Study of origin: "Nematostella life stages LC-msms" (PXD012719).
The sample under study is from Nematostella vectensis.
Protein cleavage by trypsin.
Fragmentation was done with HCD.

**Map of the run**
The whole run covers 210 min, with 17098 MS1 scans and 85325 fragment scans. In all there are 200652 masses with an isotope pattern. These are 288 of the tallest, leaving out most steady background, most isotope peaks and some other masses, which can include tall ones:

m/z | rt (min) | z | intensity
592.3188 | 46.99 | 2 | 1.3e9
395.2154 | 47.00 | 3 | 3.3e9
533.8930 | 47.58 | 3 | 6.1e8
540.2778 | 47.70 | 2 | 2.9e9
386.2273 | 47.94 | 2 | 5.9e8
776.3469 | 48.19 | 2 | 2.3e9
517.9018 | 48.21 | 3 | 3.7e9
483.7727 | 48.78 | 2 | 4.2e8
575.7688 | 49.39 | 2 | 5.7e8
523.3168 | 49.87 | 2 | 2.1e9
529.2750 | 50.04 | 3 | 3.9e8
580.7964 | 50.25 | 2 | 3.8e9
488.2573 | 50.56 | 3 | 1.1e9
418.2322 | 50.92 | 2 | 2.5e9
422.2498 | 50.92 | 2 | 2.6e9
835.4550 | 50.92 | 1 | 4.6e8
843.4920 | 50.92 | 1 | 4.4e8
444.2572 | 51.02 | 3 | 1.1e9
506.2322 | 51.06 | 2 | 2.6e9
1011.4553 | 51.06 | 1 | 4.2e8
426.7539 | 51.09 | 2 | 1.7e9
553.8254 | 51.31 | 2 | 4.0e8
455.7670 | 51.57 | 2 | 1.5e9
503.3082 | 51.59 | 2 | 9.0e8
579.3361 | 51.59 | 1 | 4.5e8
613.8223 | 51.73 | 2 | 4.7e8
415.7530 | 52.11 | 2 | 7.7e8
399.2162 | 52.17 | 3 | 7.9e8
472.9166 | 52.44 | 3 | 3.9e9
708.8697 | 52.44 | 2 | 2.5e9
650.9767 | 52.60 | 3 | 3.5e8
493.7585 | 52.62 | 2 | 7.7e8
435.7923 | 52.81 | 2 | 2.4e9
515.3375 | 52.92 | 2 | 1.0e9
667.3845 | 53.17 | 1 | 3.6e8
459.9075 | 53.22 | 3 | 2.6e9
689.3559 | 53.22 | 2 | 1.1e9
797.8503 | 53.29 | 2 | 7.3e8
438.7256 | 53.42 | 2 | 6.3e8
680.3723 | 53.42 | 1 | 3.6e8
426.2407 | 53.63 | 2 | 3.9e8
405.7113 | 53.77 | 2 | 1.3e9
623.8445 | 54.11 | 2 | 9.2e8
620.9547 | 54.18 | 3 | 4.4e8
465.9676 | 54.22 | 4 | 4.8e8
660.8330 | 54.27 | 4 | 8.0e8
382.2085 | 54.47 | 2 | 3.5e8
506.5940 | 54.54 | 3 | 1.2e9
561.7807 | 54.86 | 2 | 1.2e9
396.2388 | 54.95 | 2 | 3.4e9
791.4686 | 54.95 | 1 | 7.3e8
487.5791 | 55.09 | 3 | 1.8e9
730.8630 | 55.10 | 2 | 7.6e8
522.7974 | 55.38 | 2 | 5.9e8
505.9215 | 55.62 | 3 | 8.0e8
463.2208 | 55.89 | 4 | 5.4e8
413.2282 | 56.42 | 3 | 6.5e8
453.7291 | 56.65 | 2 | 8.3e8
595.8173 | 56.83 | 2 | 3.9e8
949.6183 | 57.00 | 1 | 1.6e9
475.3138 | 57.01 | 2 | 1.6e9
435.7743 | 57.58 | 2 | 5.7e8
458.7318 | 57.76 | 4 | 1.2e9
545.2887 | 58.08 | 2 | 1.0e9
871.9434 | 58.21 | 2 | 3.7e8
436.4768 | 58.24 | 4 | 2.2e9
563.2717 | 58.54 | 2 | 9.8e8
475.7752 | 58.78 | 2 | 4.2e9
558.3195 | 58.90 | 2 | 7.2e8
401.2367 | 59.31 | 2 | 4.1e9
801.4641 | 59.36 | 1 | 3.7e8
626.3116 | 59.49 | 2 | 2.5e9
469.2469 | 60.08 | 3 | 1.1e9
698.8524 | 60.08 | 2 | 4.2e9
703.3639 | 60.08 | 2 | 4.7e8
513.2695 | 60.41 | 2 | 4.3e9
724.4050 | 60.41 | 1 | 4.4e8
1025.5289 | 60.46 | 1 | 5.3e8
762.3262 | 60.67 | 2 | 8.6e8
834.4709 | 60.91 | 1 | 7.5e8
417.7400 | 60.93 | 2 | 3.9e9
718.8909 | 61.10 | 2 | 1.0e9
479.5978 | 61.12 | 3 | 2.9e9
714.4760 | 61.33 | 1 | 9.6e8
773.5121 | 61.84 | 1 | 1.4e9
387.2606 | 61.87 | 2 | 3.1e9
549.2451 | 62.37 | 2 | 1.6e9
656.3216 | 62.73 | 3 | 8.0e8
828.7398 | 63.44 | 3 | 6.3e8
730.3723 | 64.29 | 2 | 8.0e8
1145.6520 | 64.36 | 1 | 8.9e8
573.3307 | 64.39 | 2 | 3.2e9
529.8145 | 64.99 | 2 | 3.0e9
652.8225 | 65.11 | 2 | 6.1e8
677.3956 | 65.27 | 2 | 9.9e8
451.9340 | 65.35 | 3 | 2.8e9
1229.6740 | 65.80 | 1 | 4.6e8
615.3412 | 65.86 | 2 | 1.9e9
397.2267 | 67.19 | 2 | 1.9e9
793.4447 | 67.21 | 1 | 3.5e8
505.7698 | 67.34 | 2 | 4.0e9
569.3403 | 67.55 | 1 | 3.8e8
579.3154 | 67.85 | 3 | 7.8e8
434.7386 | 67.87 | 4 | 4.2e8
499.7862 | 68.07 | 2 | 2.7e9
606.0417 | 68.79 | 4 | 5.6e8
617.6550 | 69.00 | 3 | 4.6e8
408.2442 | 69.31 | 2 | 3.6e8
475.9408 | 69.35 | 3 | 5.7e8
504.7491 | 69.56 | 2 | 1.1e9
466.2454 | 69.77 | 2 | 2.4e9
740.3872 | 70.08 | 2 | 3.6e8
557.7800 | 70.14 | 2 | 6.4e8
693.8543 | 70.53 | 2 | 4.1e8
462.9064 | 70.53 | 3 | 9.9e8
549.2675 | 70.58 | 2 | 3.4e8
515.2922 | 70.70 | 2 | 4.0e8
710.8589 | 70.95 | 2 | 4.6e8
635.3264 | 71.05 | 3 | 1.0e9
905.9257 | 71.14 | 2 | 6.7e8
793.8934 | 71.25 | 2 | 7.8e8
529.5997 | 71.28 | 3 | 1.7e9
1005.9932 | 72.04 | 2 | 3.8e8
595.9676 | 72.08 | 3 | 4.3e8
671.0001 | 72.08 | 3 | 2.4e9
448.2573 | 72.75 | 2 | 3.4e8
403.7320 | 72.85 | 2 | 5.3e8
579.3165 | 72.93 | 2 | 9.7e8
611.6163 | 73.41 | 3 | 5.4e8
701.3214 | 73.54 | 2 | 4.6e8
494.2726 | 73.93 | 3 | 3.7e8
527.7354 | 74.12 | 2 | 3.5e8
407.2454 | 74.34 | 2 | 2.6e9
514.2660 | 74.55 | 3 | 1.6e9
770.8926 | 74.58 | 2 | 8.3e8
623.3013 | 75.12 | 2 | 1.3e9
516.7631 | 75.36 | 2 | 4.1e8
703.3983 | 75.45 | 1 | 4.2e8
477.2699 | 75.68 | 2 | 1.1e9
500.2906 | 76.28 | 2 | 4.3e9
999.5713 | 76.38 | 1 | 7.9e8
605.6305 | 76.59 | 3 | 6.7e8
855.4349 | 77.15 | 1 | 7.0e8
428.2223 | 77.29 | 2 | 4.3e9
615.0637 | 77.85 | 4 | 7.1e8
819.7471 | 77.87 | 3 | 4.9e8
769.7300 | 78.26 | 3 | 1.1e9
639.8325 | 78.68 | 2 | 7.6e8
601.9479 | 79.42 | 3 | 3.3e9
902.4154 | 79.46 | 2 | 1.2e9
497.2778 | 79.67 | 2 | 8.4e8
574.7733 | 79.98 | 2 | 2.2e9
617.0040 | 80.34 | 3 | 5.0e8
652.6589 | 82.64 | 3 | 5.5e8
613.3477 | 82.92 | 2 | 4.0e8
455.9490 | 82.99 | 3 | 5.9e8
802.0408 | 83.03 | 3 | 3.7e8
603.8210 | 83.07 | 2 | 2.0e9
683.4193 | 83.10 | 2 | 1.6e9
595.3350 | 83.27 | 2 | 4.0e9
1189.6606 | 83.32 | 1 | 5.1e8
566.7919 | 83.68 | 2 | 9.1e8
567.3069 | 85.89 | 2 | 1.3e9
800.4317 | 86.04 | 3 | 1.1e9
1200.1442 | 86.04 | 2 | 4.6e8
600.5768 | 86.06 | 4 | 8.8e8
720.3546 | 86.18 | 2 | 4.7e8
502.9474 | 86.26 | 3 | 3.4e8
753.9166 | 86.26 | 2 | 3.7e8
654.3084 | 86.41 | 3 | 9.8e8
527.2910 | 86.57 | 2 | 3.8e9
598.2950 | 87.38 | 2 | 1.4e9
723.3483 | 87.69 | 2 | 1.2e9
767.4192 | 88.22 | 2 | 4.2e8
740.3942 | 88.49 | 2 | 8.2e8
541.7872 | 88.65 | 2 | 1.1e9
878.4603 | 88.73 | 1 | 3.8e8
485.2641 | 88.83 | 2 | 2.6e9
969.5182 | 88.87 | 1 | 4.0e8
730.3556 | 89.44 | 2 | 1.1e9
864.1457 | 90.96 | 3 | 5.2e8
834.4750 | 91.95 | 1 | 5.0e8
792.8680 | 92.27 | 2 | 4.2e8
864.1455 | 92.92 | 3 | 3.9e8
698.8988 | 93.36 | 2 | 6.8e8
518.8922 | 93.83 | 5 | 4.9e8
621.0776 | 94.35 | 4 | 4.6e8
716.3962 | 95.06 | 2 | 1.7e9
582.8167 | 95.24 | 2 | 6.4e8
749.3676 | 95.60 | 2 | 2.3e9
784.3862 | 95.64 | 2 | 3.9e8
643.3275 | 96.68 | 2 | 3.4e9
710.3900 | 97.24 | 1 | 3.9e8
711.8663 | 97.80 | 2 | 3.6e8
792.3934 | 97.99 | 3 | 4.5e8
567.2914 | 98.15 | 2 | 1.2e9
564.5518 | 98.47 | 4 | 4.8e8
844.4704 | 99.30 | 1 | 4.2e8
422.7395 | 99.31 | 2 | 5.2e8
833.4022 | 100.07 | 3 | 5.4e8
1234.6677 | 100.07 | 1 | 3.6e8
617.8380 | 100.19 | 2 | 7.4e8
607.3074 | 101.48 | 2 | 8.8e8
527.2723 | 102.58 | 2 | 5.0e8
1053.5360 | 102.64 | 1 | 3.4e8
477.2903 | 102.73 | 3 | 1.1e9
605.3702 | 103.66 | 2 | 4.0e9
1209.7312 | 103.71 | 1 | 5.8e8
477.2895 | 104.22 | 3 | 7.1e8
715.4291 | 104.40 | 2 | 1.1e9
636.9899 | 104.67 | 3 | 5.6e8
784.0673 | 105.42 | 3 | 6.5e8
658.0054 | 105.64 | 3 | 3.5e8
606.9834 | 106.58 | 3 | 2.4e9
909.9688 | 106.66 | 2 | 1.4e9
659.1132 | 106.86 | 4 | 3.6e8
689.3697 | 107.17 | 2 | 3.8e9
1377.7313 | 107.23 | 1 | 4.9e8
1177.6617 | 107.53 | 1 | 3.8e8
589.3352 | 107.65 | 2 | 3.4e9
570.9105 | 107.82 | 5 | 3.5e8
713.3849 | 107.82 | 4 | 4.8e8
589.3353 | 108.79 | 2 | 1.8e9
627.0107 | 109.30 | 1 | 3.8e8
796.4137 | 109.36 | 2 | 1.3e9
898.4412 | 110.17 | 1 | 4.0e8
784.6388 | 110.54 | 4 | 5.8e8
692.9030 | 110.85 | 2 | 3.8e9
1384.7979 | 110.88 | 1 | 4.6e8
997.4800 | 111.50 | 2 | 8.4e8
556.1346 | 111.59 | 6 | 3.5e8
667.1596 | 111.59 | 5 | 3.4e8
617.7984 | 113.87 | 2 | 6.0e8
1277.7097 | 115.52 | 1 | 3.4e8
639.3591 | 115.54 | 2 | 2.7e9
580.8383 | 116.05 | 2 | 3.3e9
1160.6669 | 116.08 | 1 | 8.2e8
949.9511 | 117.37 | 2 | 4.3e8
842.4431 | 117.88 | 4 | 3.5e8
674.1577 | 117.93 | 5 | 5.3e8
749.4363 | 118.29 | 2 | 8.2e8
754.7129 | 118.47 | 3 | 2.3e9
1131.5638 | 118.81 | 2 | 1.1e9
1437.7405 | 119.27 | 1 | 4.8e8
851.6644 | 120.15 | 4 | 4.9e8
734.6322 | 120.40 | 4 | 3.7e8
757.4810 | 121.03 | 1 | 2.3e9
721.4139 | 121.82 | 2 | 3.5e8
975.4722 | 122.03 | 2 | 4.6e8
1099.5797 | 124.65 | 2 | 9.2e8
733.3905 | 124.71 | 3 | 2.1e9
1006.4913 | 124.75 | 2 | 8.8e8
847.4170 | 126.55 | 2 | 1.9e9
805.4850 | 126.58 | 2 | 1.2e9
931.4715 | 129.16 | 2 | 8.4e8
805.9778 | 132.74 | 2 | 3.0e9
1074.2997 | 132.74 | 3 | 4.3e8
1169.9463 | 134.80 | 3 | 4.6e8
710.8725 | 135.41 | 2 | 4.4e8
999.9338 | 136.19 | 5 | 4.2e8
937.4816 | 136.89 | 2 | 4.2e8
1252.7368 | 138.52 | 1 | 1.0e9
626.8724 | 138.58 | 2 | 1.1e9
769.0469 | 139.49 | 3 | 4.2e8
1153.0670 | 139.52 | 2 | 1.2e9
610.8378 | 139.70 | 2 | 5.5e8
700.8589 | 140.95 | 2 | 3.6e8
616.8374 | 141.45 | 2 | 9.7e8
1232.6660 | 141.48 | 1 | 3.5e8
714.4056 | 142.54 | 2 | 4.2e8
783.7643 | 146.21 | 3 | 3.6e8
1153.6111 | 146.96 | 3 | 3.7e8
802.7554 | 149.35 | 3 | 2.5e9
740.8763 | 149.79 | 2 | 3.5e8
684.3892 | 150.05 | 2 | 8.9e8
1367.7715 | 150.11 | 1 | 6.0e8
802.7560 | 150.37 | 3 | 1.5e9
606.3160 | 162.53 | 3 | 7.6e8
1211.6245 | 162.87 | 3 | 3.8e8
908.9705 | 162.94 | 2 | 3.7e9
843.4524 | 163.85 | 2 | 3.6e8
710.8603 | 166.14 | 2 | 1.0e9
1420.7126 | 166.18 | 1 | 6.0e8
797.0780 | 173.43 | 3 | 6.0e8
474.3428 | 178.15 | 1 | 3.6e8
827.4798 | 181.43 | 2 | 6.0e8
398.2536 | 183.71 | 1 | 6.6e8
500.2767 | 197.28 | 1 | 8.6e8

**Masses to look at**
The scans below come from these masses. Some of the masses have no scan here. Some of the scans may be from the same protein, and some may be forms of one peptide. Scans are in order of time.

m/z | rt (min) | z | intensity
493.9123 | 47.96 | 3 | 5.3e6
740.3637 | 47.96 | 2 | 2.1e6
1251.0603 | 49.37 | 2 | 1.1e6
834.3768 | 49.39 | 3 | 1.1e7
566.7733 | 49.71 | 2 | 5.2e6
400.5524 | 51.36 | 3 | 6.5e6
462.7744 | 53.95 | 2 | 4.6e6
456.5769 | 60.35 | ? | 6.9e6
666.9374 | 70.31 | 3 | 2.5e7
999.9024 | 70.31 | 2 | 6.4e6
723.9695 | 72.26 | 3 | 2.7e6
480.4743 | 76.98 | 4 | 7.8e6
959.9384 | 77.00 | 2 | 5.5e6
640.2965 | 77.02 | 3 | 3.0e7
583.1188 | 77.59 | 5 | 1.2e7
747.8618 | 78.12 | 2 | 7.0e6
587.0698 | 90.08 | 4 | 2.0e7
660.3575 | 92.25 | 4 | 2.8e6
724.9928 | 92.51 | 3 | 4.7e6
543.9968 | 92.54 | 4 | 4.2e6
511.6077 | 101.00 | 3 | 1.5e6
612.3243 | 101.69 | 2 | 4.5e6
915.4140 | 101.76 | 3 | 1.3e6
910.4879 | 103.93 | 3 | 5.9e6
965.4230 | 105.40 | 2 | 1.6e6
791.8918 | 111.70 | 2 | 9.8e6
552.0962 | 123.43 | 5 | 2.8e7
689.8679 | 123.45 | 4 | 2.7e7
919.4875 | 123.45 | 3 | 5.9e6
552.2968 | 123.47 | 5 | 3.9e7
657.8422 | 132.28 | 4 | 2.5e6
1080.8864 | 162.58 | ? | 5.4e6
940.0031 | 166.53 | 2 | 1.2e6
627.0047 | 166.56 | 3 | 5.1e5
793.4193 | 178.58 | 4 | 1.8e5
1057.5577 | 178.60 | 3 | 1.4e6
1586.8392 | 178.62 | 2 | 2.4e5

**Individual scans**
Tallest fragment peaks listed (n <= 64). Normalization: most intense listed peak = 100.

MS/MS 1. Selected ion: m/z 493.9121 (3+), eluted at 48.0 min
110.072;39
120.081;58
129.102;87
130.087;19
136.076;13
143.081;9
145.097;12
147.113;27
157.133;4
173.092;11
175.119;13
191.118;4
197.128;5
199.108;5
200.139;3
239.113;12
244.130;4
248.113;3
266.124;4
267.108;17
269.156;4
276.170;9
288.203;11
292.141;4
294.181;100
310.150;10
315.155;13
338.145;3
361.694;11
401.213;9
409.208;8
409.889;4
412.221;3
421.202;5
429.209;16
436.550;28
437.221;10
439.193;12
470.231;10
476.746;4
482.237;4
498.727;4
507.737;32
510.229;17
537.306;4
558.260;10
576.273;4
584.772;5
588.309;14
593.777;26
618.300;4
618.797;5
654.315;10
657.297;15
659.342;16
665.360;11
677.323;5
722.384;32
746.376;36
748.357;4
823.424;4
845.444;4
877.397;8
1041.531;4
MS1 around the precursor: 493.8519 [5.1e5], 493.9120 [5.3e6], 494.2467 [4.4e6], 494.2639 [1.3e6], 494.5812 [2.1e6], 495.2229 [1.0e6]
Marked peaks:
147.113  y1
294.181  y2
409.208  y3
537.306  y4
269.156  y4(2+)
665.360  y6
722.384  y7
361.694  y7(2+)
823.424  y8
412.221  y8(2+)
1041.531  y10
654.315  y12(2+)
436.550  y12(3+)
470.231  y13(3+)
173.092  b2
310.150  b3
439.193  b4
510.229  b5
657.297  b6
593.777  b12(2+)
129.102  y1-18
130.087  y1-17
276.170  y2-18
476.746  y9-18(2+)
292.141  b3-18
584.772  b12-18(2+)
145.097  a2
482.237  a5
200.139  internal-AK
239.113  internal-TH
244.130  internal-KD
267.108  internal-HE
338.145  internal-HEA
110.072  imm. H
120.081  imm. F
Likeliest peptide: ATHEAFTGGAKDFK [99%]

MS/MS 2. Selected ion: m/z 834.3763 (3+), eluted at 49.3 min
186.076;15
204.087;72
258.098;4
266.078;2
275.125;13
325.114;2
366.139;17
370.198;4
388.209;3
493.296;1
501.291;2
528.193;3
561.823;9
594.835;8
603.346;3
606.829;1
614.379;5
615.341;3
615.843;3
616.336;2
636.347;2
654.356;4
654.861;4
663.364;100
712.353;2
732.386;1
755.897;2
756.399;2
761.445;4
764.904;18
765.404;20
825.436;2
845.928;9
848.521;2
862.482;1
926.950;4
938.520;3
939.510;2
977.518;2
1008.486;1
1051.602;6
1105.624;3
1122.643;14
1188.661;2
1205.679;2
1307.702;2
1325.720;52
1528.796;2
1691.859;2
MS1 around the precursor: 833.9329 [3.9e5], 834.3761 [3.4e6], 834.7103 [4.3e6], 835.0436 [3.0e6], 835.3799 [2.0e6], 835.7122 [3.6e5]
Marked peaks:
848.521  y7
493.296  y8(2+)
275.125  b2
388.209  b3
501.291  b4
614.379  b5
761.445  b6
862.482  b7
370.198  b3-18
186.076  oxonium HexNAc-H2O
204.087  oxonium HexNAc
366.139  oxonium HexHexNAc
528.193  oxonium Hex2HexNAc
561.823  Y0(2+)
663.364  Y1(2+)
764.904  Y2(2+)
845.928  Y3(2+)
926.950  Y4(2+)
1122.643  Y0
1325.720  Y1
1528.796  Y2
765.404  Y2(2+) isotope
Likeliest peptide: HHILLFTN(HexNAc2Hex6)K [90%]

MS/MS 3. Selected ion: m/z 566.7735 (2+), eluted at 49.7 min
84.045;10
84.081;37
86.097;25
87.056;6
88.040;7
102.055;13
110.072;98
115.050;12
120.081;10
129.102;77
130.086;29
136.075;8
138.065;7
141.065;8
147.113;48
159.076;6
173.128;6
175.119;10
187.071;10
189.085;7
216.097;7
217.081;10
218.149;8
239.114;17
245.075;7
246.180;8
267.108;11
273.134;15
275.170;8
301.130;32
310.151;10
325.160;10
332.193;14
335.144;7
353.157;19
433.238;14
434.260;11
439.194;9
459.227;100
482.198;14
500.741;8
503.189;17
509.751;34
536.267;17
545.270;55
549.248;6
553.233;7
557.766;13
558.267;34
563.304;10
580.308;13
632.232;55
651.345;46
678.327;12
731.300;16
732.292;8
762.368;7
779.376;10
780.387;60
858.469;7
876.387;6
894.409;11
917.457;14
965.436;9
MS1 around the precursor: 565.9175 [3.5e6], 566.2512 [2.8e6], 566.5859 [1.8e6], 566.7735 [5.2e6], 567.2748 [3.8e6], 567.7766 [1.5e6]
Marked peaks:
147.113  y1
218.149  y2
275.170  y3
332.193  y4
433.238  y5
580.308  y6
651.345  y7
780.387  y8
459.227  y9(2+)
509.751  y10(2+)
115.050  b1
216.097  b2
353.157  b3
482.198  b4
553.233  b5
129.102  y1-18
130.086  y1-17
500.741  y10-18(2+)
335.144  b3-18
87.056  a1
325.160  a3
557.766  parent-18(2+)
141.065  internal-TG-18
159.076  internal-TG
239.114  internal-TH
267.108  internal-HE
439.194  internal-THEA
84.045  imm. E-18
84.081  imm. K-17
102.055  imm. E
110.072  imm. H
120.081  imm. F
Likeliest peptide: (carb)-ATHEAFTGGAK [90%]

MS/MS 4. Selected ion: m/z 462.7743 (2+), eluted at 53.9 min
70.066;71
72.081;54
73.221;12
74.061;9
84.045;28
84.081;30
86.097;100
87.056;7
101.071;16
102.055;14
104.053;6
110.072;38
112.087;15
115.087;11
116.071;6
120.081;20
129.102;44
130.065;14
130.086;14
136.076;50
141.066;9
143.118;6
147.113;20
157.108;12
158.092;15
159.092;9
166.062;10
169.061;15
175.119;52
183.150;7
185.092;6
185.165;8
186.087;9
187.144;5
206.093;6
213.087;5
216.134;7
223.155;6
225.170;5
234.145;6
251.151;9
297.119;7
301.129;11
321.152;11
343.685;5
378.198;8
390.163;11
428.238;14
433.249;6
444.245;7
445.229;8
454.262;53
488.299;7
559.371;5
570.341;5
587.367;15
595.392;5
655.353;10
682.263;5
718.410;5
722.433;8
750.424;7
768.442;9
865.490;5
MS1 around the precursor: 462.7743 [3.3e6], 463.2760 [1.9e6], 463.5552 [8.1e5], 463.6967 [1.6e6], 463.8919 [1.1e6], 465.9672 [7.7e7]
Marked peaks:
175.119  y1
655.353  y5
768.442  y6
488.299  b4
587.367  b5
750.424  b6
157.108  y1-18
158.092  y1-17
570.341  b5-17
559.371  a5
722.433  a6
454.262  parent-17(2+)
72.081  imm. V
86.097  imm. L/I
112.087  imm. R-17
120.081  imm. F
136.076  imm. Y
Likeliest peptide: RLAFVYR [99%]

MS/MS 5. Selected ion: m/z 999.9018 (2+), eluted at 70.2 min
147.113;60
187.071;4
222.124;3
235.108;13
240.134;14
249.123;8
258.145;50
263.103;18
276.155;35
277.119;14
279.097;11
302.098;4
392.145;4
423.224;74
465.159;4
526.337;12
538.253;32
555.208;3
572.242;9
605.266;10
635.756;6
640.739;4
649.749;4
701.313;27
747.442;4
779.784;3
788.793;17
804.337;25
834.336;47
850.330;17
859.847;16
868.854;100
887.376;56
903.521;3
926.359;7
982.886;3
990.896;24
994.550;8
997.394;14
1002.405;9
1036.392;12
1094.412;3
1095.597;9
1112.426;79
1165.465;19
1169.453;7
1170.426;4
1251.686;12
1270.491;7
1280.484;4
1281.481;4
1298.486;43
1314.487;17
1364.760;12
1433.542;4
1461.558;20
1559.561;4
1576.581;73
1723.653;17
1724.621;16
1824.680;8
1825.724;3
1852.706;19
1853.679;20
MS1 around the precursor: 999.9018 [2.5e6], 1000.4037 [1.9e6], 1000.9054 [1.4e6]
Marked peaks:
147.113  y1
276.155  y2
423.224  y3
538.253  y4
701.313  y5
887.376  y7
1002.405  y8
1165.465  y9
1280.484  y10
804.337  y13(2+)
868.854  y14(2+)
926.359  y15(2+)
263.103  b2
392.145  b3
605.266  b5
834.336  b7
997.394  b8
1112.426  b9
1169.453  b10
1298.486  b11
649.749  b11(2+)
1461.558  b12
1576.581  b13
788.793  b13(2+)
1723.653  b14
1852.706  b15
258.145  y2-18
859.847  y14-18(2+)
1094.412  b9-18
1559.561  b13-17
779.784  b13-18(2+)
235.108  a2
1270.491  a11
990.896  parent-18(2+)
187.071  internal-EG
249.123  internal-FE-28
277.119  internal-FE
279.097  internal-DY
302.098  internal-DEG
465.159  internal-YDGE
555.208  internal-EYDF
1281.481  y10 isotope
Likeliest peptide: FDEGRNDYDGEYDFEK [99%]

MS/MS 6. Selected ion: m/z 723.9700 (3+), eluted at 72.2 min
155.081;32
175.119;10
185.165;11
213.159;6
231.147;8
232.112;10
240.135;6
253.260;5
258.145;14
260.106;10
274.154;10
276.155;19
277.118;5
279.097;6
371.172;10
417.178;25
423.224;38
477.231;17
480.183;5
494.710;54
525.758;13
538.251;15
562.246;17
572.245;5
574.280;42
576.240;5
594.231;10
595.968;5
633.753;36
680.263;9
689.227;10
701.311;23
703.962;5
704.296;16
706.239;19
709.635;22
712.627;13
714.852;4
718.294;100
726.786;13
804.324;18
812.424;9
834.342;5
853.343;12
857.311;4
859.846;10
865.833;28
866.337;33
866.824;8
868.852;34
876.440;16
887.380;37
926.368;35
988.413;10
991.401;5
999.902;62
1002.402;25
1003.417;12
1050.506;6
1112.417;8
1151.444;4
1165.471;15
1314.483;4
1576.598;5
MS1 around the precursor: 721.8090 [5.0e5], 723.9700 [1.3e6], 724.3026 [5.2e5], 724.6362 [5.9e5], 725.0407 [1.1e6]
Against scan 5, this peptide measures about 171.10 Da heavier. Recurring here: scan 5's y4, y5, y7, y8, y9, y13(2+), y14(2+) and y15(2+).
Marked peaks:
276.155  y2
423.224  y3
538.251  y4
701.311  y5
887.380  y7
1002.402  y8
1165.471  y9
804.324  y13(2+)
868.852  y14(2+)
926.368  y15(2+)
999.902  y16(2+)
258.145  y2-18
859.846  y14-18(2+)
991.401  y16-17(2+)
417.178  b3-17
988.413  b8-17
494.710  b8-17(2+)
576.240  b9-17(2+)
633.753  b10-17(2+)
726.786  b12-17(2+)
865.833  b14-17(2+)
718.294  parent-17(3+)
277.118  internal-FE
279.097  internal-DY
866.337  b14-17(2+) isotope
Likeliest peptide: (carb)-KFDEGRNDYDGEYDFEK [90%]

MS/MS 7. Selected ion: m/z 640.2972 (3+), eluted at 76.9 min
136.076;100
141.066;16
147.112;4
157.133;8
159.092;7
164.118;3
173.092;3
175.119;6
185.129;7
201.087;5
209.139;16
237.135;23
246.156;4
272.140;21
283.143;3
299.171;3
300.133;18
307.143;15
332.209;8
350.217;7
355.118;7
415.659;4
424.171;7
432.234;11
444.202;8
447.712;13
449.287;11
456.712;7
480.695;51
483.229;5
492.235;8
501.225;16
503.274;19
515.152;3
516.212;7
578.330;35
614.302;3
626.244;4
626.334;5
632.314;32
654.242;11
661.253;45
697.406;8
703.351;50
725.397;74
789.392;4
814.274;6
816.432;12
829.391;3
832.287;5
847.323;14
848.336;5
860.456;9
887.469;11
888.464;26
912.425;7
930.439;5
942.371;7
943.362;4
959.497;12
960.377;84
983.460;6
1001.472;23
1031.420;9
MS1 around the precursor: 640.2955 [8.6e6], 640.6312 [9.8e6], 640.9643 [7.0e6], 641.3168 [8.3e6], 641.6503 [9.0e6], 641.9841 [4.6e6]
Marked peaks:
147.112  y1
307.143  y2
444.202  y3
501.225  y4
661.253  y5
847.323  y6
424.171  y6(2+)
960.377  y7
480.695  y7(2+)
1031.420  y8
516.212  y8(2+)
237.135  b2
350.217  b3
449.287  b4
578.330  b5
725.397  b6
888.464  b7
959.497  b8
415.659  y6-17(2+)
943.362  y7-17
332.209  b3-18
209.139  a2
697.406  a6
272.140  internal-P(ox)W-28
300.133  internal-P(ox)W
355.118  internal-C(cam)GH
515.152  internal-C(cam)GHC(cam)
654.242  internal-P(ox)WC(cam)GH
814.274  internal-P(ox)WC(cam)GHC(cam)
136.076  imm. Y
159.092  imm. W
Likeliest peptide: HVLVEFYAP(ox)WC(cam)GHC(cam)K [85%]

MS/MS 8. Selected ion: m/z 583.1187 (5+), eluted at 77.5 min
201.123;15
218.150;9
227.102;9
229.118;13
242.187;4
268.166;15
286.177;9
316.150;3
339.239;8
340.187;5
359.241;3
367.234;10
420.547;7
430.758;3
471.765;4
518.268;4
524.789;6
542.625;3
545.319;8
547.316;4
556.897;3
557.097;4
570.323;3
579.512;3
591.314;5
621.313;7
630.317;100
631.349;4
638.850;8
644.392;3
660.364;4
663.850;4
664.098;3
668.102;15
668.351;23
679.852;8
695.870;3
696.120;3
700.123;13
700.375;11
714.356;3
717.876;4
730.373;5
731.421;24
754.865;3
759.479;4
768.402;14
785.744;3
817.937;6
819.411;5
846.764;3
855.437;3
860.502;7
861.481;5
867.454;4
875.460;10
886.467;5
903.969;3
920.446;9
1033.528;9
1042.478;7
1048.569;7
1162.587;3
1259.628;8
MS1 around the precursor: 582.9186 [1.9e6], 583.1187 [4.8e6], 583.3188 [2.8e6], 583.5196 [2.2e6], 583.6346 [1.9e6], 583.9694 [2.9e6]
Marked peaks: none made
Likeliest peptide: unknown

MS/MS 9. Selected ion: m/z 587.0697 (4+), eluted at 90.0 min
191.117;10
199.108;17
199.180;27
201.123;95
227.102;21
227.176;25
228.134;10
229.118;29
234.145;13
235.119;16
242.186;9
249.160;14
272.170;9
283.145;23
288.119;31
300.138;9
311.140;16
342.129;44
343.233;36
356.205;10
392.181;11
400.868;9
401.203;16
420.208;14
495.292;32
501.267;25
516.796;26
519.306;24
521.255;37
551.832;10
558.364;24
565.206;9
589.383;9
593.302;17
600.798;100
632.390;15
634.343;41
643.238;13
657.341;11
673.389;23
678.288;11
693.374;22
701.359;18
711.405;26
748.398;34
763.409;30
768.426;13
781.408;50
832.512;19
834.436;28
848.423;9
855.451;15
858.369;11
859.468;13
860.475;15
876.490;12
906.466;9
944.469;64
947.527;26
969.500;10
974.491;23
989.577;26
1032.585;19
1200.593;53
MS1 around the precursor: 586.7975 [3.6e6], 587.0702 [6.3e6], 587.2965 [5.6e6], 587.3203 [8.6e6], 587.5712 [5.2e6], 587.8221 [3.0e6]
Marked peaks:
343.233  y3
558.364  y5
673.389  y6
859.468  y7
974.491  y8
1200.593  y10
600.798  y10(2+)
400.868  y10(3+)
657.341  y11(2+)
519.306  b4
632.390  b5
249.160  b6(3+)
832.512  b7
1032.585  b9
516.796  b9(2+)
848.423  y15-18(2+)
288.119  internal-SAE
342.129  internal-PED
401.203  internal-LSAE
643.238  internal-PEDWD
860.475  y7 isotope
Likeliest peptide: (carb)-LKPHLLSAEIPEDWDSKPVK [35%]; alternatively LK(carb)PHLLSAEIPEDWDSKPVK [5%]

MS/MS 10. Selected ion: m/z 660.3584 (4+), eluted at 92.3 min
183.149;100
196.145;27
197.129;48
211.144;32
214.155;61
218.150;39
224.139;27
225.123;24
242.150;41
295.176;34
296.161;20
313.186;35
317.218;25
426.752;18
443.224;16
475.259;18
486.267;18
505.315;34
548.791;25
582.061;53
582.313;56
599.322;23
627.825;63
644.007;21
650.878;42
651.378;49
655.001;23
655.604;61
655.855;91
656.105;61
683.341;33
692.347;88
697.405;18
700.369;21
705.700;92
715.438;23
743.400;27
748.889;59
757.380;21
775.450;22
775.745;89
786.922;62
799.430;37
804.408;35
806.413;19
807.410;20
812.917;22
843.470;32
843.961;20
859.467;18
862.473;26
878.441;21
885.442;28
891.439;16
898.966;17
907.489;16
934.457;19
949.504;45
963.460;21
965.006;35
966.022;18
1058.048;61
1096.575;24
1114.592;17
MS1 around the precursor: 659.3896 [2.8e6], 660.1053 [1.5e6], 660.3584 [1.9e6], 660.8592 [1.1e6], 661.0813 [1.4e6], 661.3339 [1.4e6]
Marked peaks:
218.150  y2
317.218  y3
715.438  y7
426.752  y8(2+)
786.922  y14(2+)
843.470  y15(2+)
907.489  y16(2+)
965.006  y17(2+)
1058.048  y18(2+)
705.700  y18(3+)
1114.592  y19(2+)
743.400  y19(3+)
775.745  y20(3+)
582.061  y20(4+)
799.430  y21(3+)
242.150  b2
313.186  b3
949.504  y9-18
475.259  y9-18(2+)
224.139  b2-18
225.123  b2-17
295.176  b3-18
296.161  b3-17
505.315  b5-18
806.413  b7-18
214.155  a2
655.604  parent-18(4+)
655.855  parent-17(4+)
183.149  internal-PI-28
211.144  internal-PI
582.313  y20(4+) isotope
656.105  parent-17(4+) isotope
807.410  b7-18 isotope
Likeliest peptide: QLAPIWDQLGEKYKDHADIVVAK as its M+1 isotope [99%]

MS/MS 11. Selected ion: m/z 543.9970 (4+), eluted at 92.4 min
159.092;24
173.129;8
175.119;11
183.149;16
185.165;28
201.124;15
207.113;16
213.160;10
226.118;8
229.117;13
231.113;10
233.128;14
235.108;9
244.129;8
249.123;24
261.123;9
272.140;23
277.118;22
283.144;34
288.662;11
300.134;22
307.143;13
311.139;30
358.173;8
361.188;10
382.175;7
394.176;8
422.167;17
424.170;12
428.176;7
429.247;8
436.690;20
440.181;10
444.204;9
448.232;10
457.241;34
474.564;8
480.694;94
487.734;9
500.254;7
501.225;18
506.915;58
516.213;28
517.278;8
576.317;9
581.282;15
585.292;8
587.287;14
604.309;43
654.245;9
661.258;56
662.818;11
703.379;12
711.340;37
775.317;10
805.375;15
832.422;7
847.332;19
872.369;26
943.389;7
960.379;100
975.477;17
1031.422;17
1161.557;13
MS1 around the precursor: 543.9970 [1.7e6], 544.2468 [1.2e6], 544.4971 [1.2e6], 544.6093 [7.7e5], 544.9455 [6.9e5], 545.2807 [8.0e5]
Marked peaks:
307.143  y2
444.204  y3
501.225  y4
661.258  y5
847.332  y6
424.170  y6(2+)
960.379  y7
480.694  y7(2+)
1031.422  y8
516.213  y8(2+)
244.129  b2
358.173  b3
457.241  b4
604.309  b5
703.379  b6
832.422  b7
226.118  b2-18
587.287  b5-17
429.247  a4
576.317  a5
201.124  internal-VE-28
207.113  internal-YA-28
229.117  internal-VE
235.108  internal-YA
249.123  internal-EF-28
272.140  internal-P(ox)W-28
277.118  internal-EF
283.144  internal-FY-28
300.134  internal-P(ox)W
311.139  internal-FY
361.188  internal-NVF
382.175  internal-FYA
440.181  internal-EFY
654.245  internal-P(ox)WC(cam)GH
159.092  imm. W
Likeliest peptide: DKNVFVEFYAP(ox)WC(cam)GHC(cam)K [90%]

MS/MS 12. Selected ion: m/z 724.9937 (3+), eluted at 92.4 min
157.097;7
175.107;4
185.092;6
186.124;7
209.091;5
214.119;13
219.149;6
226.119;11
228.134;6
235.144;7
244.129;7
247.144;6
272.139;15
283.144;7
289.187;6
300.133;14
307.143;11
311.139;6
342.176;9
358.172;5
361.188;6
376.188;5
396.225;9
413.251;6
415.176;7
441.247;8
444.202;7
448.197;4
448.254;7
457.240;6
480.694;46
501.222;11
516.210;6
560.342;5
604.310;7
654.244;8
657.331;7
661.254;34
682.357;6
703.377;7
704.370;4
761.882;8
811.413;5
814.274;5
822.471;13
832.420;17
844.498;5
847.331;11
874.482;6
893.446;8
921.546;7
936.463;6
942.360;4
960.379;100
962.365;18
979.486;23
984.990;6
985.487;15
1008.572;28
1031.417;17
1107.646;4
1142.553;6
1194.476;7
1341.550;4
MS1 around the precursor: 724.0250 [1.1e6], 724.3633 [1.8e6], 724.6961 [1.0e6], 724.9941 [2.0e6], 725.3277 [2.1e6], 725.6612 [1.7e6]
Same neutral mass as scan 11, at another charge and at about the same time. Recurring here: that scan's y3, y4, y5, y6, y7, y7(2+), y8 and y8(2+).
Marked peaks:
307.143  y2
444.202  y3
501.222  y4
661.254  y5
847.331  y6
960.379  y7
480.694  y7(2+)
1031.417  y8
516.210  y8(2+)
1194.476  y9
1341.550  y10
244.129  b2
358.172  b3
457.240  b4
604.310  b5
703.377  b6
832.420  b7
979.486  b8
1142.553  b9
226.119  b2-18
157.097  internal-AP(ox)-28
185.092  internal-AP(ox)
186.124  internal-NV-28
214.119  internal-NV
219.149  internal-VF-28
247.144  internal-VF
272.139  internal-P(ox)W-28
283.144  internal-FY-28
300.133  internal-P(ox)W
311.139  internal-FY
361.188  internal-NVF
376.188  internal-FVE
654.244  internal-P(ox)WC(cam)GH
814.274  internal-P(ox)WC(cam)GHC(cam)
Likeliest peptide: DKNVFVEFYAP(ox)WC(cam)GHC(cam)K [75%]; alternatively DKNVFVEFYAPW(ox)C(cam)GHC(cam)K [10%]

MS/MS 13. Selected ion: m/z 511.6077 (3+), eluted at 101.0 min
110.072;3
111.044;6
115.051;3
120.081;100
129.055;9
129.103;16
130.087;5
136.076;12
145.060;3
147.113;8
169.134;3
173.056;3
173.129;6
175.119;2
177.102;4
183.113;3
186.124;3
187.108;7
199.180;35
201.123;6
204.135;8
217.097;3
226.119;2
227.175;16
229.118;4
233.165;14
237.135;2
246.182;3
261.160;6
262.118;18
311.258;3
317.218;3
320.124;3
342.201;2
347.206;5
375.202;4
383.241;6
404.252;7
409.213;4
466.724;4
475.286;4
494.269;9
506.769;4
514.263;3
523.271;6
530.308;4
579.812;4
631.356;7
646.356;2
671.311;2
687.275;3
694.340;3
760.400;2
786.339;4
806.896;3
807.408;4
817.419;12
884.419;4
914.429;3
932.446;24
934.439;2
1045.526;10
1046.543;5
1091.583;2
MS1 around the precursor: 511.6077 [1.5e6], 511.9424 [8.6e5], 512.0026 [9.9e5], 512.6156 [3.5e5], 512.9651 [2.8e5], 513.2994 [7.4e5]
Marked peaks:
147.113  y1
246.182  y2
383.241  y3
530.308  y4
631.356  y5
760.400  y6
817.419  y7
409.213  y7(2+)
932.446  y8
466.724  y8(2+)
1045.526  y9
523.271  y9(2+)
579.812  y10(2+)
115.051  b2
262.118  b3
375.202  b4
129.103  y1-18
130.087  y1-17
914.429  y8-18
514.263  y9-18(2+)
347.206  a4
145.060  internal-DG-28
173.056  internal-DG
199.180  internal-IL-28
201.123  internal-LD-28
227.175  internal-IL
229.118  internal-LD
233.165  internal-FI-28
237.135  internal-HV
261.160  internal-FI
342.201  internal-LLD
110.072  imm. H
120.081  imm. F
Likeliest peptide: GGFILLDGETFHVK [99%]

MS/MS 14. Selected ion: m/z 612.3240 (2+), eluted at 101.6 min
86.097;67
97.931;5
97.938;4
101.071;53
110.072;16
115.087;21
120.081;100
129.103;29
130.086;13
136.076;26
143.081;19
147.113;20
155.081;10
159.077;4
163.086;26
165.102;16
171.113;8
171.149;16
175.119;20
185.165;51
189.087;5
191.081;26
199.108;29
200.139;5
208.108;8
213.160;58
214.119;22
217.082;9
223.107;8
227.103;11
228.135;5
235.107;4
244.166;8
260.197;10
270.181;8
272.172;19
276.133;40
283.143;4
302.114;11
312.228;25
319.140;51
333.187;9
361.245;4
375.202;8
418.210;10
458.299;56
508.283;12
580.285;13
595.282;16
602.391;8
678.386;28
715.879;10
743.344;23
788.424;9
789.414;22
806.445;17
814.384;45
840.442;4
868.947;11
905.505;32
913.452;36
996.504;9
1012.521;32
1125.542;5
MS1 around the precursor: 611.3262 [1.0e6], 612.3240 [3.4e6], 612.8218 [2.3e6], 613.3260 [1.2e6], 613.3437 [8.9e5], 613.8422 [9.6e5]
Marked peaks:
147.113  y1
260.197  y2
361.245  y3
458.299  y4
678.386  y6
806.445  y7
905.505  y8
191.081  b1
319.140  b2
418.210  b3
129.103  y1-18
130.086  y1-17
788.424  y7-18
789.414  y7-17
508.283  y9-18(2+)
302.114  b2-17
163.086  a1
171.113  internal-PT-28
199.108  internal-PT
200.139  internal-QV-28
228.135  internal-QV
86.097  imm. L/I
101.071  imm. Q
120.081  imm. F
136.076  imm. Y
Likeliest peptide: (carb)-FQVQGYPTIK [85%]

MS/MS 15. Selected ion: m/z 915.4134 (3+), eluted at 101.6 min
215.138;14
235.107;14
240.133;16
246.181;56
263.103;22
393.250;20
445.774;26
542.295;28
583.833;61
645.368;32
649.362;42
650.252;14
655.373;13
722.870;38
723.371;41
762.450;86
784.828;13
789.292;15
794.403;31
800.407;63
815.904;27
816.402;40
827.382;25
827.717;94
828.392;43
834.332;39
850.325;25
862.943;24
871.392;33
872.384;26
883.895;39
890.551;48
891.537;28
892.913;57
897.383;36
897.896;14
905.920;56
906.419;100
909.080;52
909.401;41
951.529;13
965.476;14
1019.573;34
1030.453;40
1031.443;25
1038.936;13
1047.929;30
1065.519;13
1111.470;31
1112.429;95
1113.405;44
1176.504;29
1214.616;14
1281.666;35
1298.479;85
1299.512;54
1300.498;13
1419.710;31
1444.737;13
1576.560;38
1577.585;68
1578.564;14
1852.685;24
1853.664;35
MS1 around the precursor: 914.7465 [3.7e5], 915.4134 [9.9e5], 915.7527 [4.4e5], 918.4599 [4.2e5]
Marked peaks:
246.181  y2
393.250  y3
649.362  y5
762.450  y6
890.551  y7
445.774  y7(2+)
1019.573  y8
583.833  y9(2+)
1281.666  y10
1444.737  y11
722.870  y11(2+)
815.904  y13(2+)
827.382  y20(3+)
263.103  b2
834.332  b7
1112.429  b9
1298.479  b11
1576.560  b13
1852.685  b15
1111.470  b18(2+)
1038.936  b17-17(2+)
235.107  a2
909.080  parent-17(3+)
723.371  y11(2+) isotope
816.402  y13(2+) isotope
827.717  y20(3+) isotope
Likeliest peptide: FDEGRNDYDGEYDFEKIQQFVK as its M+2 isotope [99%]

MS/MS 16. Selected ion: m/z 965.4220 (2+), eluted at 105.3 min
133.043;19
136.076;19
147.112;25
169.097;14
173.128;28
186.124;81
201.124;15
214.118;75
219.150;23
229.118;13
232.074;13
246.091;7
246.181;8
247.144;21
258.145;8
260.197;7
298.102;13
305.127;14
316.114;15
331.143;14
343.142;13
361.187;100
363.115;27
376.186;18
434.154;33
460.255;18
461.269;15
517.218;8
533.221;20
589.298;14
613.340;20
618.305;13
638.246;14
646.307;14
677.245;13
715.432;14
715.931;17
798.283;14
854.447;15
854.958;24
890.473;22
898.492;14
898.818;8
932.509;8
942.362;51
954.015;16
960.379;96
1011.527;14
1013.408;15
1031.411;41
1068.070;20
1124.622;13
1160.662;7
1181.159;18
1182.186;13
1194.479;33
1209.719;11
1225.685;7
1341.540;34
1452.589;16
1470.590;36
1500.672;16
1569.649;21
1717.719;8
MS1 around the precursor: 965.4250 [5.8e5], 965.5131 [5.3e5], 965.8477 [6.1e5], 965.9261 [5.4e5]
Relative to scan 11, this peptide measures about 243.13 Da lighter. The peaks in common include scan 11's y7 and y8. Moved by the same mass: that scan's b4 to 214.118 (b2 here), b5 to 361.187 (b3 here), b6 to 460.255 (b4 here), b7 to 589.298 (b5 here).
Marked peaks:
147.112  y1
517.218  y4
677.245  y5
960.379  y7
1031.411  y8
1194.479  y9
1341.540  y10
1470.590  y11
1569.649  y12
214.118  b2
361.187  b3
460.255  b4
589.298  b5
1452.589  y11-18
186.124  a2
169.097  internal-AP
201.124  internal-VE-28
219.150  internal-VF-28
229.118  internal-VE
247.144  internal-VF
376.186  internal-FVE
133.043  imm. C(cam)
136.076  imm. Y
Likeliest peptide: NVFVEFYAPWC(cam)GH(ox)C(cam)K [70%]

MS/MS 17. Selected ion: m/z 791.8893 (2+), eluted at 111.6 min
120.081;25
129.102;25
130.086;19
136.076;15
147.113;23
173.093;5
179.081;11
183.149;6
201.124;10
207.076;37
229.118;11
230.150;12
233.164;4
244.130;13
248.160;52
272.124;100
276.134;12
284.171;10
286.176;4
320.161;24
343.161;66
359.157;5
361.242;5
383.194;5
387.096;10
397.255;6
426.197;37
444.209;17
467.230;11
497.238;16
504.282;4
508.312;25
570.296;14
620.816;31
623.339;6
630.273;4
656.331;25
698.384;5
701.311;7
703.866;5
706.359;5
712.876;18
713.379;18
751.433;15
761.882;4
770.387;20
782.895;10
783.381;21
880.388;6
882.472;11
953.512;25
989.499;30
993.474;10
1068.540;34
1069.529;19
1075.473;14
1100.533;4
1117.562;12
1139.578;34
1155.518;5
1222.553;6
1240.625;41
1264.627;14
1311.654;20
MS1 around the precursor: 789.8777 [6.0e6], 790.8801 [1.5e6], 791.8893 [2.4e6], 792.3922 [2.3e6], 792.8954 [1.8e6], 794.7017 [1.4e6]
Marked peaks:
147.113  y1
248.160  y2
361.242  y3
508.312  y4
623.339  y5
751.433  y6
882.472  y7
953.512  y8
1068.540  y9
1139.578  y10
570.296  y10(2+)
1240.625  y11
620.816  y11(2+)
1311.654  y12
656.331  y12(2+)
712.876  y13(2+)
272.124  b2
343.161  b3
444.209  b4
630.273  b6
701.311  b7
1075.473  b10
129.102  y1-18
130.086  y1-17
230.150  y2-18
703.866  y13-18(2+)
426.197  b4-18
497.238  b5-18
244.130  a2
783.381  parent-17(2+)
173.093  internal-AT
286.176  internal-LAT
359.157  internal-ATAD
504.282  internal-KDFI
120.081  imm. F
713.379  y13(2+) isotope
Likeliest peptide: (carb)-DLATADAMKDFITK [90%]

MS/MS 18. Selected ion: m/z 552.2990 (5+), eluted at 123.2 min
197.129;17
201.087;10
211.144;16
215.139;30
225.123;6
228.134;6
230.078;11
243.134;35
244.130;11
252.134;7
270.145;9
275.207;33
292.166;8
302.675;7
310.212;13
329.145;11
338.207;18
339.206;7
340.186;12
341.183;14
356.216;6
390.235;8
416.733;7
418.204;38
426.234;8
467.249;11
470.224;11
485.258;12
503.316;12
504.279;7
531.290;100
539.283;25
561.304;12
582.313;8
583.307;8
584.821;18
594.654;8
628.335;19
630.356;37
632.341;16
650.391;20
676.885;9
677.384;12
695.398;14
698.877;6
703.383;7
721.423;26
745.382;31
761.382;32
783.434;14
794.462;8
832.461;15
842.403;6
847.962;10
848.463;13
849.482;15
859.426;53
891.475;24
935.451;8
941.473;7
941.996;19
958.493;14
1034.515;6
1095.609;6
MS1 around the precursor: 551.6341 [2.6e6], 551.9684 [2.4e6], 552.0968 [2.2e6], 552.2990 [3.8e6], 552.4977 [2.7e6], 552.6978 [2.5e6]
Marked peaks:
275.207  y2
390.235  y3
503.316  y4
650.391  y5
721.423  y6
849.482  y7
1095.609  y9
676.885  y11(2+)
783.434  y13(2+)
847.962  y14(2+)
891.475  y15(2+)
594.654  y15(3+)
941.996  y16(2+)
628.335  y16(3+)
292.166  b2
561.304  b5
632.341  b6
761.382  b7
832.461  y7-17
416.733  y7-17(2+)
958.493  b9-17
244.130  internal-TAA
252.134  internal-PTA-18
270.145  internal-PTA
341.183  internal-PTAA
470.224  internal-PTAAE
504.279  internal-VKEF
583.307  internal-PTAAEI
677.384  y11(2+) isotope
848.463  y14(2+) isotope
Likeliest peptide: YKPTAAEITSENVKEFVQAFLDKK as its M+1 isotope [99%]

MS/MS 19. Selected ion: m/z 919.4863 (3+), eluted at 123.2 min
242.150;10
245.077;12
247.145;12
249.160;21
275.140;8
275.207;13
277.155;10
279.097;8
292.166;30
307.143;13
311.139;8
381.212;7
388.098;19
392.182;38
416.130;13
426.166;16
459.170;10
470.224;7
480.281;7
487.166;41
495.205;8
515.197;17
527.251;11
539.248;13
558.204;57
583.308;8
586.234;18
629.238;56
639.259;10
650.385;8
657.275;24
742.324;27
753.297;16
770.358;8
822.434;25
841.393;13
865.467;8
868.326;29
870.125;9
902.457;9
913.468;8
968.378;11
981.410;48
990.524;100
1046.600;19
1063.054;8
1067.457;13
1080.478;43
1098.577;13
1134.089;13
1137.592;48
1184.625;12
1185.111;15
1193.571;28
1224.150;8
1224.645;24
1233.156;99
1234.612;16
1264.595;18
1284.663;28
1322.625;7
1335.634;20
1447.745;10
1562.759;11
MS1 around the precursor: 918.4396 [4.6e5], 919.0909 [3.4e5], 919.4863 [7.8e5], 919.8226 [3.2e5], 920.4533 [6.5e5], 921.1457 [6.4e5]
Marked peaks:
275.207  y2
650.385  y5
1224.645  y10
1063.054  y18(2+)
1098.577  y19(2+)
1134.089  y20(2+)
1184.625  y21(2+)
1233.156  y22(2+)
292.166  b2
1224.150  y22-18(2+)
275.140  b2-17
822.434  b15-18(2+)
913.468  parent-18(3+)
470.224  internal-PTAAE
583.308  internal-PTAAEI
Likeliest peptide: YKPTAAEITSENVKEFVQAFLDKK [90%]

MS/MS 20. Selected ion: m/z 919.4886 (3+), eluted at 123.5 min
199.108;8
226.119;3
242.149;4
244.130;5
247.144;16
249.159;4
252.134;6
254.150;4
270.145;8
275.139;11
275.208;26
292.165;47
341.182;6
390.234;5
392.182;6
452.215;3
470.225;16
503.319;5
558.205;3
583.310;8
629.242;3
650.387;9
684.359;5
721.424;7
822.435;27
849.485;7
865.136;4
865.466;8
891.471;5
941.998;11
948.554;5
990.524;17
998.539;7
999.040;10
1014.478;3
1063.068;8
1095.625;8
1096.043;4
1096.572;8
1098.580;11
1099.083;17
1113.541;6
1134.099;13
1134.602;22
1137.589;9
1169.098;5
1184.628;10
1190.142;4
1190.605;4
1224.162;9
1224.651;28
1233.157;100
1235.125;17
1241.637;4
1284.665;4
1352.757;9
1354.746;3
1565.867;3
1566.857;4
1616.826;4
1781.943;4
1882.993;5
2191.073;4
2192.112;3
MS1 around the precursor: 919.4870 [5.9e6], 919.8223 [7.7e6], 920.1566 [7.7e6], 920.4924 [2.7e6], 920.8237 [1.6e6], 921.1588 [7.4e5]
The same precursor as scan 19 and at about the same time. Shared peaks include that scan's y2, y5, y10, y18(2+), y19(2+), y20(2+), y21(2+) and y22(2+).
Marked peaks:
275.208  y2
390.234  y3
503.319  y4
650.387  y5
721.424  y6
849.485  y7
948.554  y8
1095.625  y9
1224.651  y10
1352.757  y11
1565.867  y13
1781.943  y15
891.471  y15(2+)
1882.993  y16
941.998  y16(2+)
998.539  y17(2+)
1063.068  y18(2+)
1098.580  y19(2+)
1134.099  y20(2+)
1184.628  y21(2+)
1233.157  y22(2+)
822.435  y22(3+)
865.136  y23(3+)
292.165  b2
1241.637  b22(2+)
275.139  b2-17
199.108  internal-PT
244.130  internal-DK
247.144  internal-FV
252.134  internal-PTA-18
270.145  internal-PTA
341.182  internal-PTAA
470.225  internal-PTAAE
583.310  internal-PTAAEI
865.466  y23(3+) isotope
999.040  y17(2+) isotope
1099.083  y19(2+) isotope
1134.602  y20(2+) isotope
1566.857  y13 isotope
Likeliest peptide: YKPTAAEITSENVKEFVQAFLDKK [99%]

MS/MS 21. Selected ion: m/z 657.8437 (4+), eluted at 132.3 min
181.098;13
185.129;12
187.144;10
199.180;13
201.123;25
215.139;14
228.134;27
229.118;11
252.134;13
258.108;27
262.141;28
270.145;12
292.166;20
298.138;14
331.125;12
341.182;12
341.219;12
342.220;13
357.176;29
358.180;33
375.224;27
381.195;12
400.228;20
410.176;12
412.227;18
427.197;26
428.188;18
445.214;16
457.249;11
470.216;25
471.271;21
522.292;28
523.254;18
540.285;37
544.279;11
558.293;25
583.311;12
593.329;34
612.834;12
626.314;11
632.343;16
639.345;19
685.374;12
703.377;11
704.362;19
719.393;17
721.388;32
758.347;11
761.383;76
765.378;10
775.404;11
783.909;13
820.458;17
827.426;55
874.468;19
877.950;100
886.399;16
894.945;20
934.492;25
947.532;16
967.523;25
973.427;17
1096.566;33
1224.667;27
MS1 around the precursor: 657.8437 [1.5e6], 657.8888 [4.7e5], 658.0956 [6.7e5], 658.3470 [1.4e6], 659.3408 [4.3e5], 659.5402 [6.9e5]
Relative to scan 19, this peptide measures about 128.09 Da lighter. The peaks in common include that scan's b2. Shifted by that mass: scan 19's y5 to 522.292 (y4 here), y10 to 1096.566 (y9 here).
Marked peaks:
262.141  y2
375.224  y3
522.292  y4
593.329  y5
721.388  y6
820.458  y7
967.523  y8
1096.566  y9
1224.667  y10
612.834  y10(2+)
719.393  y12(2+)
783.909  y13(2+)
827.426  y14(2+)
877.950  y15(2+)
934.492  y16(2+)
292.166  b2
632.343  b6
761.383  b7
381.195  b7(2+)
874.468  b8
703.377  y6-18
704.362  y6-17
775.404  y13-17(2+)
544.279  b5-17
187.144  internal-IT-28
201.123  internal-LD-28
215.139  internal-IT
228.134  internal-VQ
229.118  internal-LD
252.134  internal-PTA-18
270.145  internal-PTA
331.125  internal-SEN
341.182  internal-PTAA
583.311  internal-PTAAEI
Likeliest peptide: YKPTAAEITSENVKEFVQAFLDK [99%]

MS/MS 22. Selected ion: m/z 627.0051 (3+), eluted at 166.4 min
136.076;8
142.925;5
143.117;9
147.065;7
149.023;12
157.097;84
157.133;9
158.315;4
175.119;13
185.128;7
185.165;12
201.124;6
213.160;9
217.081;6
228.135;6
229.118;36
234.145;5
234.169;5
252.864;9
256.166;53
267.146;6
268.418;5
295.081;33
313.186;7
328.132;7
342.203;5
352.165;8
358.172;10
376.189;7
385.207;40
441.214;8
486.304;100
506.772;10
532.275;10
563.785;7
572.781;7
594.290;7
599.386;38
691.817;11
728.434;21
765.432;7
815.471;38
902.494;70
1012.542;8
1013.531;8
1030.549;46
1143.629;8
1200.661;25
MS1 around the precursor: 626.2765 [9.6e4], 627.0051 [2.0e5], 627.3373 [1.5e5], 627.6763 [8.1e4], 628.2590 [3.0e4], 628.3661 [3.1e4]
Marked peaks:
175.119  y1
486.304  y4
599.386  y5
728.434  y6
815.471  y7
902.494  y8
1030.549  y9
1143.629  y10
1200.661  y11
157.097  b1
256.166  b2
385.207  b3
532.275  b4
1012.542  y9-18
1013.531  y9-17
506.772  y9-18(2+)
201.124  internal-VE-28
217.081  internal-SE
229.118  internal-VE
352.165  internal-FFG
376.189  internal-VEF
Likeliest peptide: (carb)-IVEFFGIQSSELPTIR [85%]

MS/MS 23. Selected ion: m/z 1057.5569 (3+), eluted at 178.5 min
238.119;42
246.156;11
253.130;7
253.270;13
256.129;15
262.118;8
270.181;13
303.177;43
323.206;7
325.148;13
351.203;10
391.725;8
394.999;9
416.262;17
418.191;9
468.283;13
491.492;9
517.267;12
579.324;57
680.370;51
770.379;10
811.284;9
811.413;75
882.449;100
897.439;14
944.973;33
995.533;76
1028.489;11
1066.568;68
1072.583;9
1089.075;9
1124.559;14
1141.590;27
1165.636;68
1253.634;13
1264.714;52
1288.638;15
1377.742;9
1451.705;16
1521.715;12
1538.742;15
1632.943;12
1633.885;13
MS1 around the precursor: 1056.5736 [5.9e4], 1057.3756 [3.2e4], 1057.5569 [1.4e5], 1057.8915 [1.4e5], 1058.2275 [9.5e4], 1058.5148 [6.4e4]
Marked peaks:
246.156  y2
303.177  y3
416.262  y4
579.324  y5
680.370  y6
811.413  y7
882.449  y8
995.533  y9
1066.568  y10
1165.636  y11
1264.714  y12
1028.489  b10
1141.590  b11
1288.638  b12
1451.705  b13
1538.742  b14
897.439  b9-17
1124.559  b11-17
1521.715  b14-17
238.119  internal-SPA-18
256.129  internal-SPA
270.181  internal-VVA
468.283  internal-PASIV
Likeliest peptide: VLTAQDGQTNLFYSPASIVVALAMTYLGAR [99%]

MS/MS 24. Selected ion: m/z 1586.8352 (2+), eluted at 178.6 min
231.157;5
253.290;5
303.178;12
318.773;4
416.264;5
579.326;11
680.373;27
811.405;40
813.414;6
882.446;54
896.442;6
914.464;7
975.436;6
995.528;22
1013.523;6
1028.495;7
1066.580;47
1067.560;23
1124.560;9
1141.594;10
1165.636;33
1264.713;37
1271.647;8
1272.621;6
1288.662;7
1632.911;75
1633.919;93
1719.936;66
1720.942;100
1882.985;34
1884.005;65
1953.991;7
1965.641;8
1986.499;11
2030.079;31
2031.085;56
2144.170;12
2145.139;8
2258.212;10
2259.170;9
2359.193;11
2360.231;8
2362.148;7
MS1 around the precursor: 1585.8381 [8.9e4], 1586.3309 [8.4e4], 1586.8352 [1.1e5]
Marked peaks:
303.178  y3
416.264  y4
579.326  y5
680.373  y6
811.405  y7
882.446  y8
995.528  y9
1066.580  y10
1165.636  y11
1264.713  y12
1632.911  y16
1719.936  y17
1882.985  y18
2030.079  y19
813.414  b8
914.464  b9
1028.495  b10
1141.594  b11
1288.662  b12
2360.231  b23
896.442  b9-18
1124.560  b11-17
1271.647  b12-17
1633.919  y16 isotope
1720.942  y17 isotope
2031.085  y19 isotope
Likeliest peptide: VLTAQDGQTNLFYSPASIVVALAMTYLGAR as its M+2 isotope [99%]

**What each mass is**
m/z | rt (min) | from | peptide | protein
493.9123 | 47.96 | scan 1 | ATHEAFTGGAKDFK | Protein disulfide-isomerase (A7SHH5)
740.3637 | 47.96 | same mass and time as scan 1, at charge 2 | ATHEAFTGGAKDFK | Protein disulfide-isomerase (A7SHH5)
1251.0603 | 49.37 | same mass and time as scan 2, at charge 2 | HHILLFTN(HexNAc2Hex6)K | Protein disulfide-isomerase (A7SHH5)
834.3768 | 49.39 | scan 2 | HHILLFTN(HexNAc2Hex6)K | Protein disulfide-isomerase (A7SHH5)
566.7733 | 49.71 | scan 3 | (carb)-ATHEAFTGGAK | Protein disulfide-isomerase (A7SHH5)
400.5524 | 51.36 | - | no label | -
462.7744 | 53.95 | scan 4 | RLAFVYR | Large ribosomal subunit protein eL33 (A7RR70)
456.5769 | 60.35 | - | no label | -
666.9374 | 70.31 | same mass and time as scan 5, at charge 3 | FDEGRNDYDGEYDFEK | Protein disulfide-isomerase (A7SHH5)
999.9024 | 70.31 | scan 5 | FDEGRNDYDGEYDFEK | Protein disulfide-isomerase (A7SHH5)
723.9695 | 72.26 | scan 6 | (carb)-KFDEGRNDYDGEYDFEK | Protein disulfide-isomerase (A7SHH5)
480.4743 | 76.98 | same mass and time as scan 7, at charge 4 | HVLVEFYAP(ox)WC(cam)GHC(cam)K | Protein disulfide-isomerase (A7SHH5)
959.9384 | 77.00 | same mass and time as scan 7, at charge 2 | HVLVEFYAP(ox)WC(cam)GHC(cam)K | Protein disulfide-isomerase (A7SHH5)
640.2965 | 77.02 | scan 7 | HVLVEFYAP(ox)WC(cam)GHC(cam)K | Protein disulfide-isomerase (A7SHH5)
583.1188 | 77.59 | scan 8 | no label | -
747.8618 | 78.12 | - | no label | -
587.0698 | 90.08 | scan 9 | (carb)-LKPHLLSAEIPEDWDSKPVK (only a guess) | Protein disulfide-isomerase (A7SHH5), if the peptide is right
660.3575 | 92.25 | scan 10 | QLAPIWDQLGEKYKDHADIVVAK as its M+1 isotope | Protein disulfide-isomerase (A7SHH5)
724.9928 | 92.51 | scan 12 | DKNVFVEFYAP(ox)WC(cam)GHC(cam)K (site uncertain) | Protein disulfide-isomerase (A7SHH5)
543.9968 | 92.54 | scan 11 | DKNVFVEFYAP(ox)WC(cam)GHC(cam)K | Protein disulfide-isomerase (A7SHH5)
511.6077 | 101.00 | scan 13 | GGFILLDGETFHVK | Methanethiol oxidase (A7S5L3)
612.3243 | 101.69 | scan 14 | (carb)-FQVQGYPTIK | Protein disulfide-isomerase (A7SHH5)
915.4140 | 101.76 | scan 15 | FDEGRNDYDGEYDFEKIQQFVK as its M+2 isotope | Protein disulfide-isomerase (A7SHH5)
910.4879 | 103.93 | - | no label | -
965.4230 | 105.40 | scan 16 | NVFVEFYAPWC(cam)GH(ox)C(cam)K (uncertain) | Protein disulfide-isomerase (A7SHH5), if the peptide is right
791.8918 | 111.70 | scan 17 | (carb)-DLATADAMKDFITK | Protein disulfide-isomerase (A7SHH5)
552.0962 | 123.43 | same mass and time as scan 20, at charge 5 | YKPTAAEITSENVKEFVQAFLDKK | Protein disulfide-isomerase (A7SHH5)
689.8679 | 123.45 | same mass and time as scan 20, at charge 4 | YKPTAAEITSENVKEFVQAFLDKK | Protein disulfide-isomerase (A7SHH5)
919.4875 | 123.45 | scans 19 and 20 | YKPTAAEITSENVKEFVQAFLDKK | Protein disulfide-isomerase (A7SHH5)
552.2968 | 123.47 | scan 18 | YKPTAAEITSENVKEFVQAFLDKK as its M+1 isotope | Protein disulfide-isomerase (A7SHH5)
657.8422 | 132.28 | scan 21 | YKPTAAEITSENVKEFVQAFLDK | Protein disulfide-isomerase (A7SHH5)
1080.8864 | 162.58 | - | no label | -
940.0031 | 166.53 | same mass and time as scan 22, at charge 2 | (carb)-IVEFFGIQSSELPTIR | Protein disulfide-isomerase (A7SHH5)
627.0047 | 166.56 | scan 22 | (carb)-IVEFFGIQSSELPTIR | Protein disulfide-isomerase (A7SHH5)
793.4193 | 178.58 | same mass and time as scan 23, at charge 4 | VLTAQDGQTNLFYSPASIVVALAMTYLGAR | Serpin domain-containing protein (A7S7S1)
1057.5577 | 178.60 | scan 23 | VLTAQDGQTNLFYSPASIVVALAMTYLGAR | Serpin domain-containing protein (A7S7S1)
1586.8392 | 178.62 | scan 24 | VLTAQDGQTNLFYSPASIVVALAMTYLGAR as its M+2 isotope | Serpin domain-containing protein (A7S7S1)

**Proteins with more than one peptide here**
- Scans 1, 2, 3, 5, 6, 7, 10, 11, 12, 14, 15, 17, 18, 19, 20, 21 and 22: 14 peptides of Protein disulfide-isomerase (NEMVEDRAFT_v1g118540, A7SHH5). These scans cover residues 43-57, 94-103, 136-149, 204-226, 251-259, 266-279, 297-312, 324-347 and 382-421 of its 481 residues. Scans 9 and 16 may belong here too.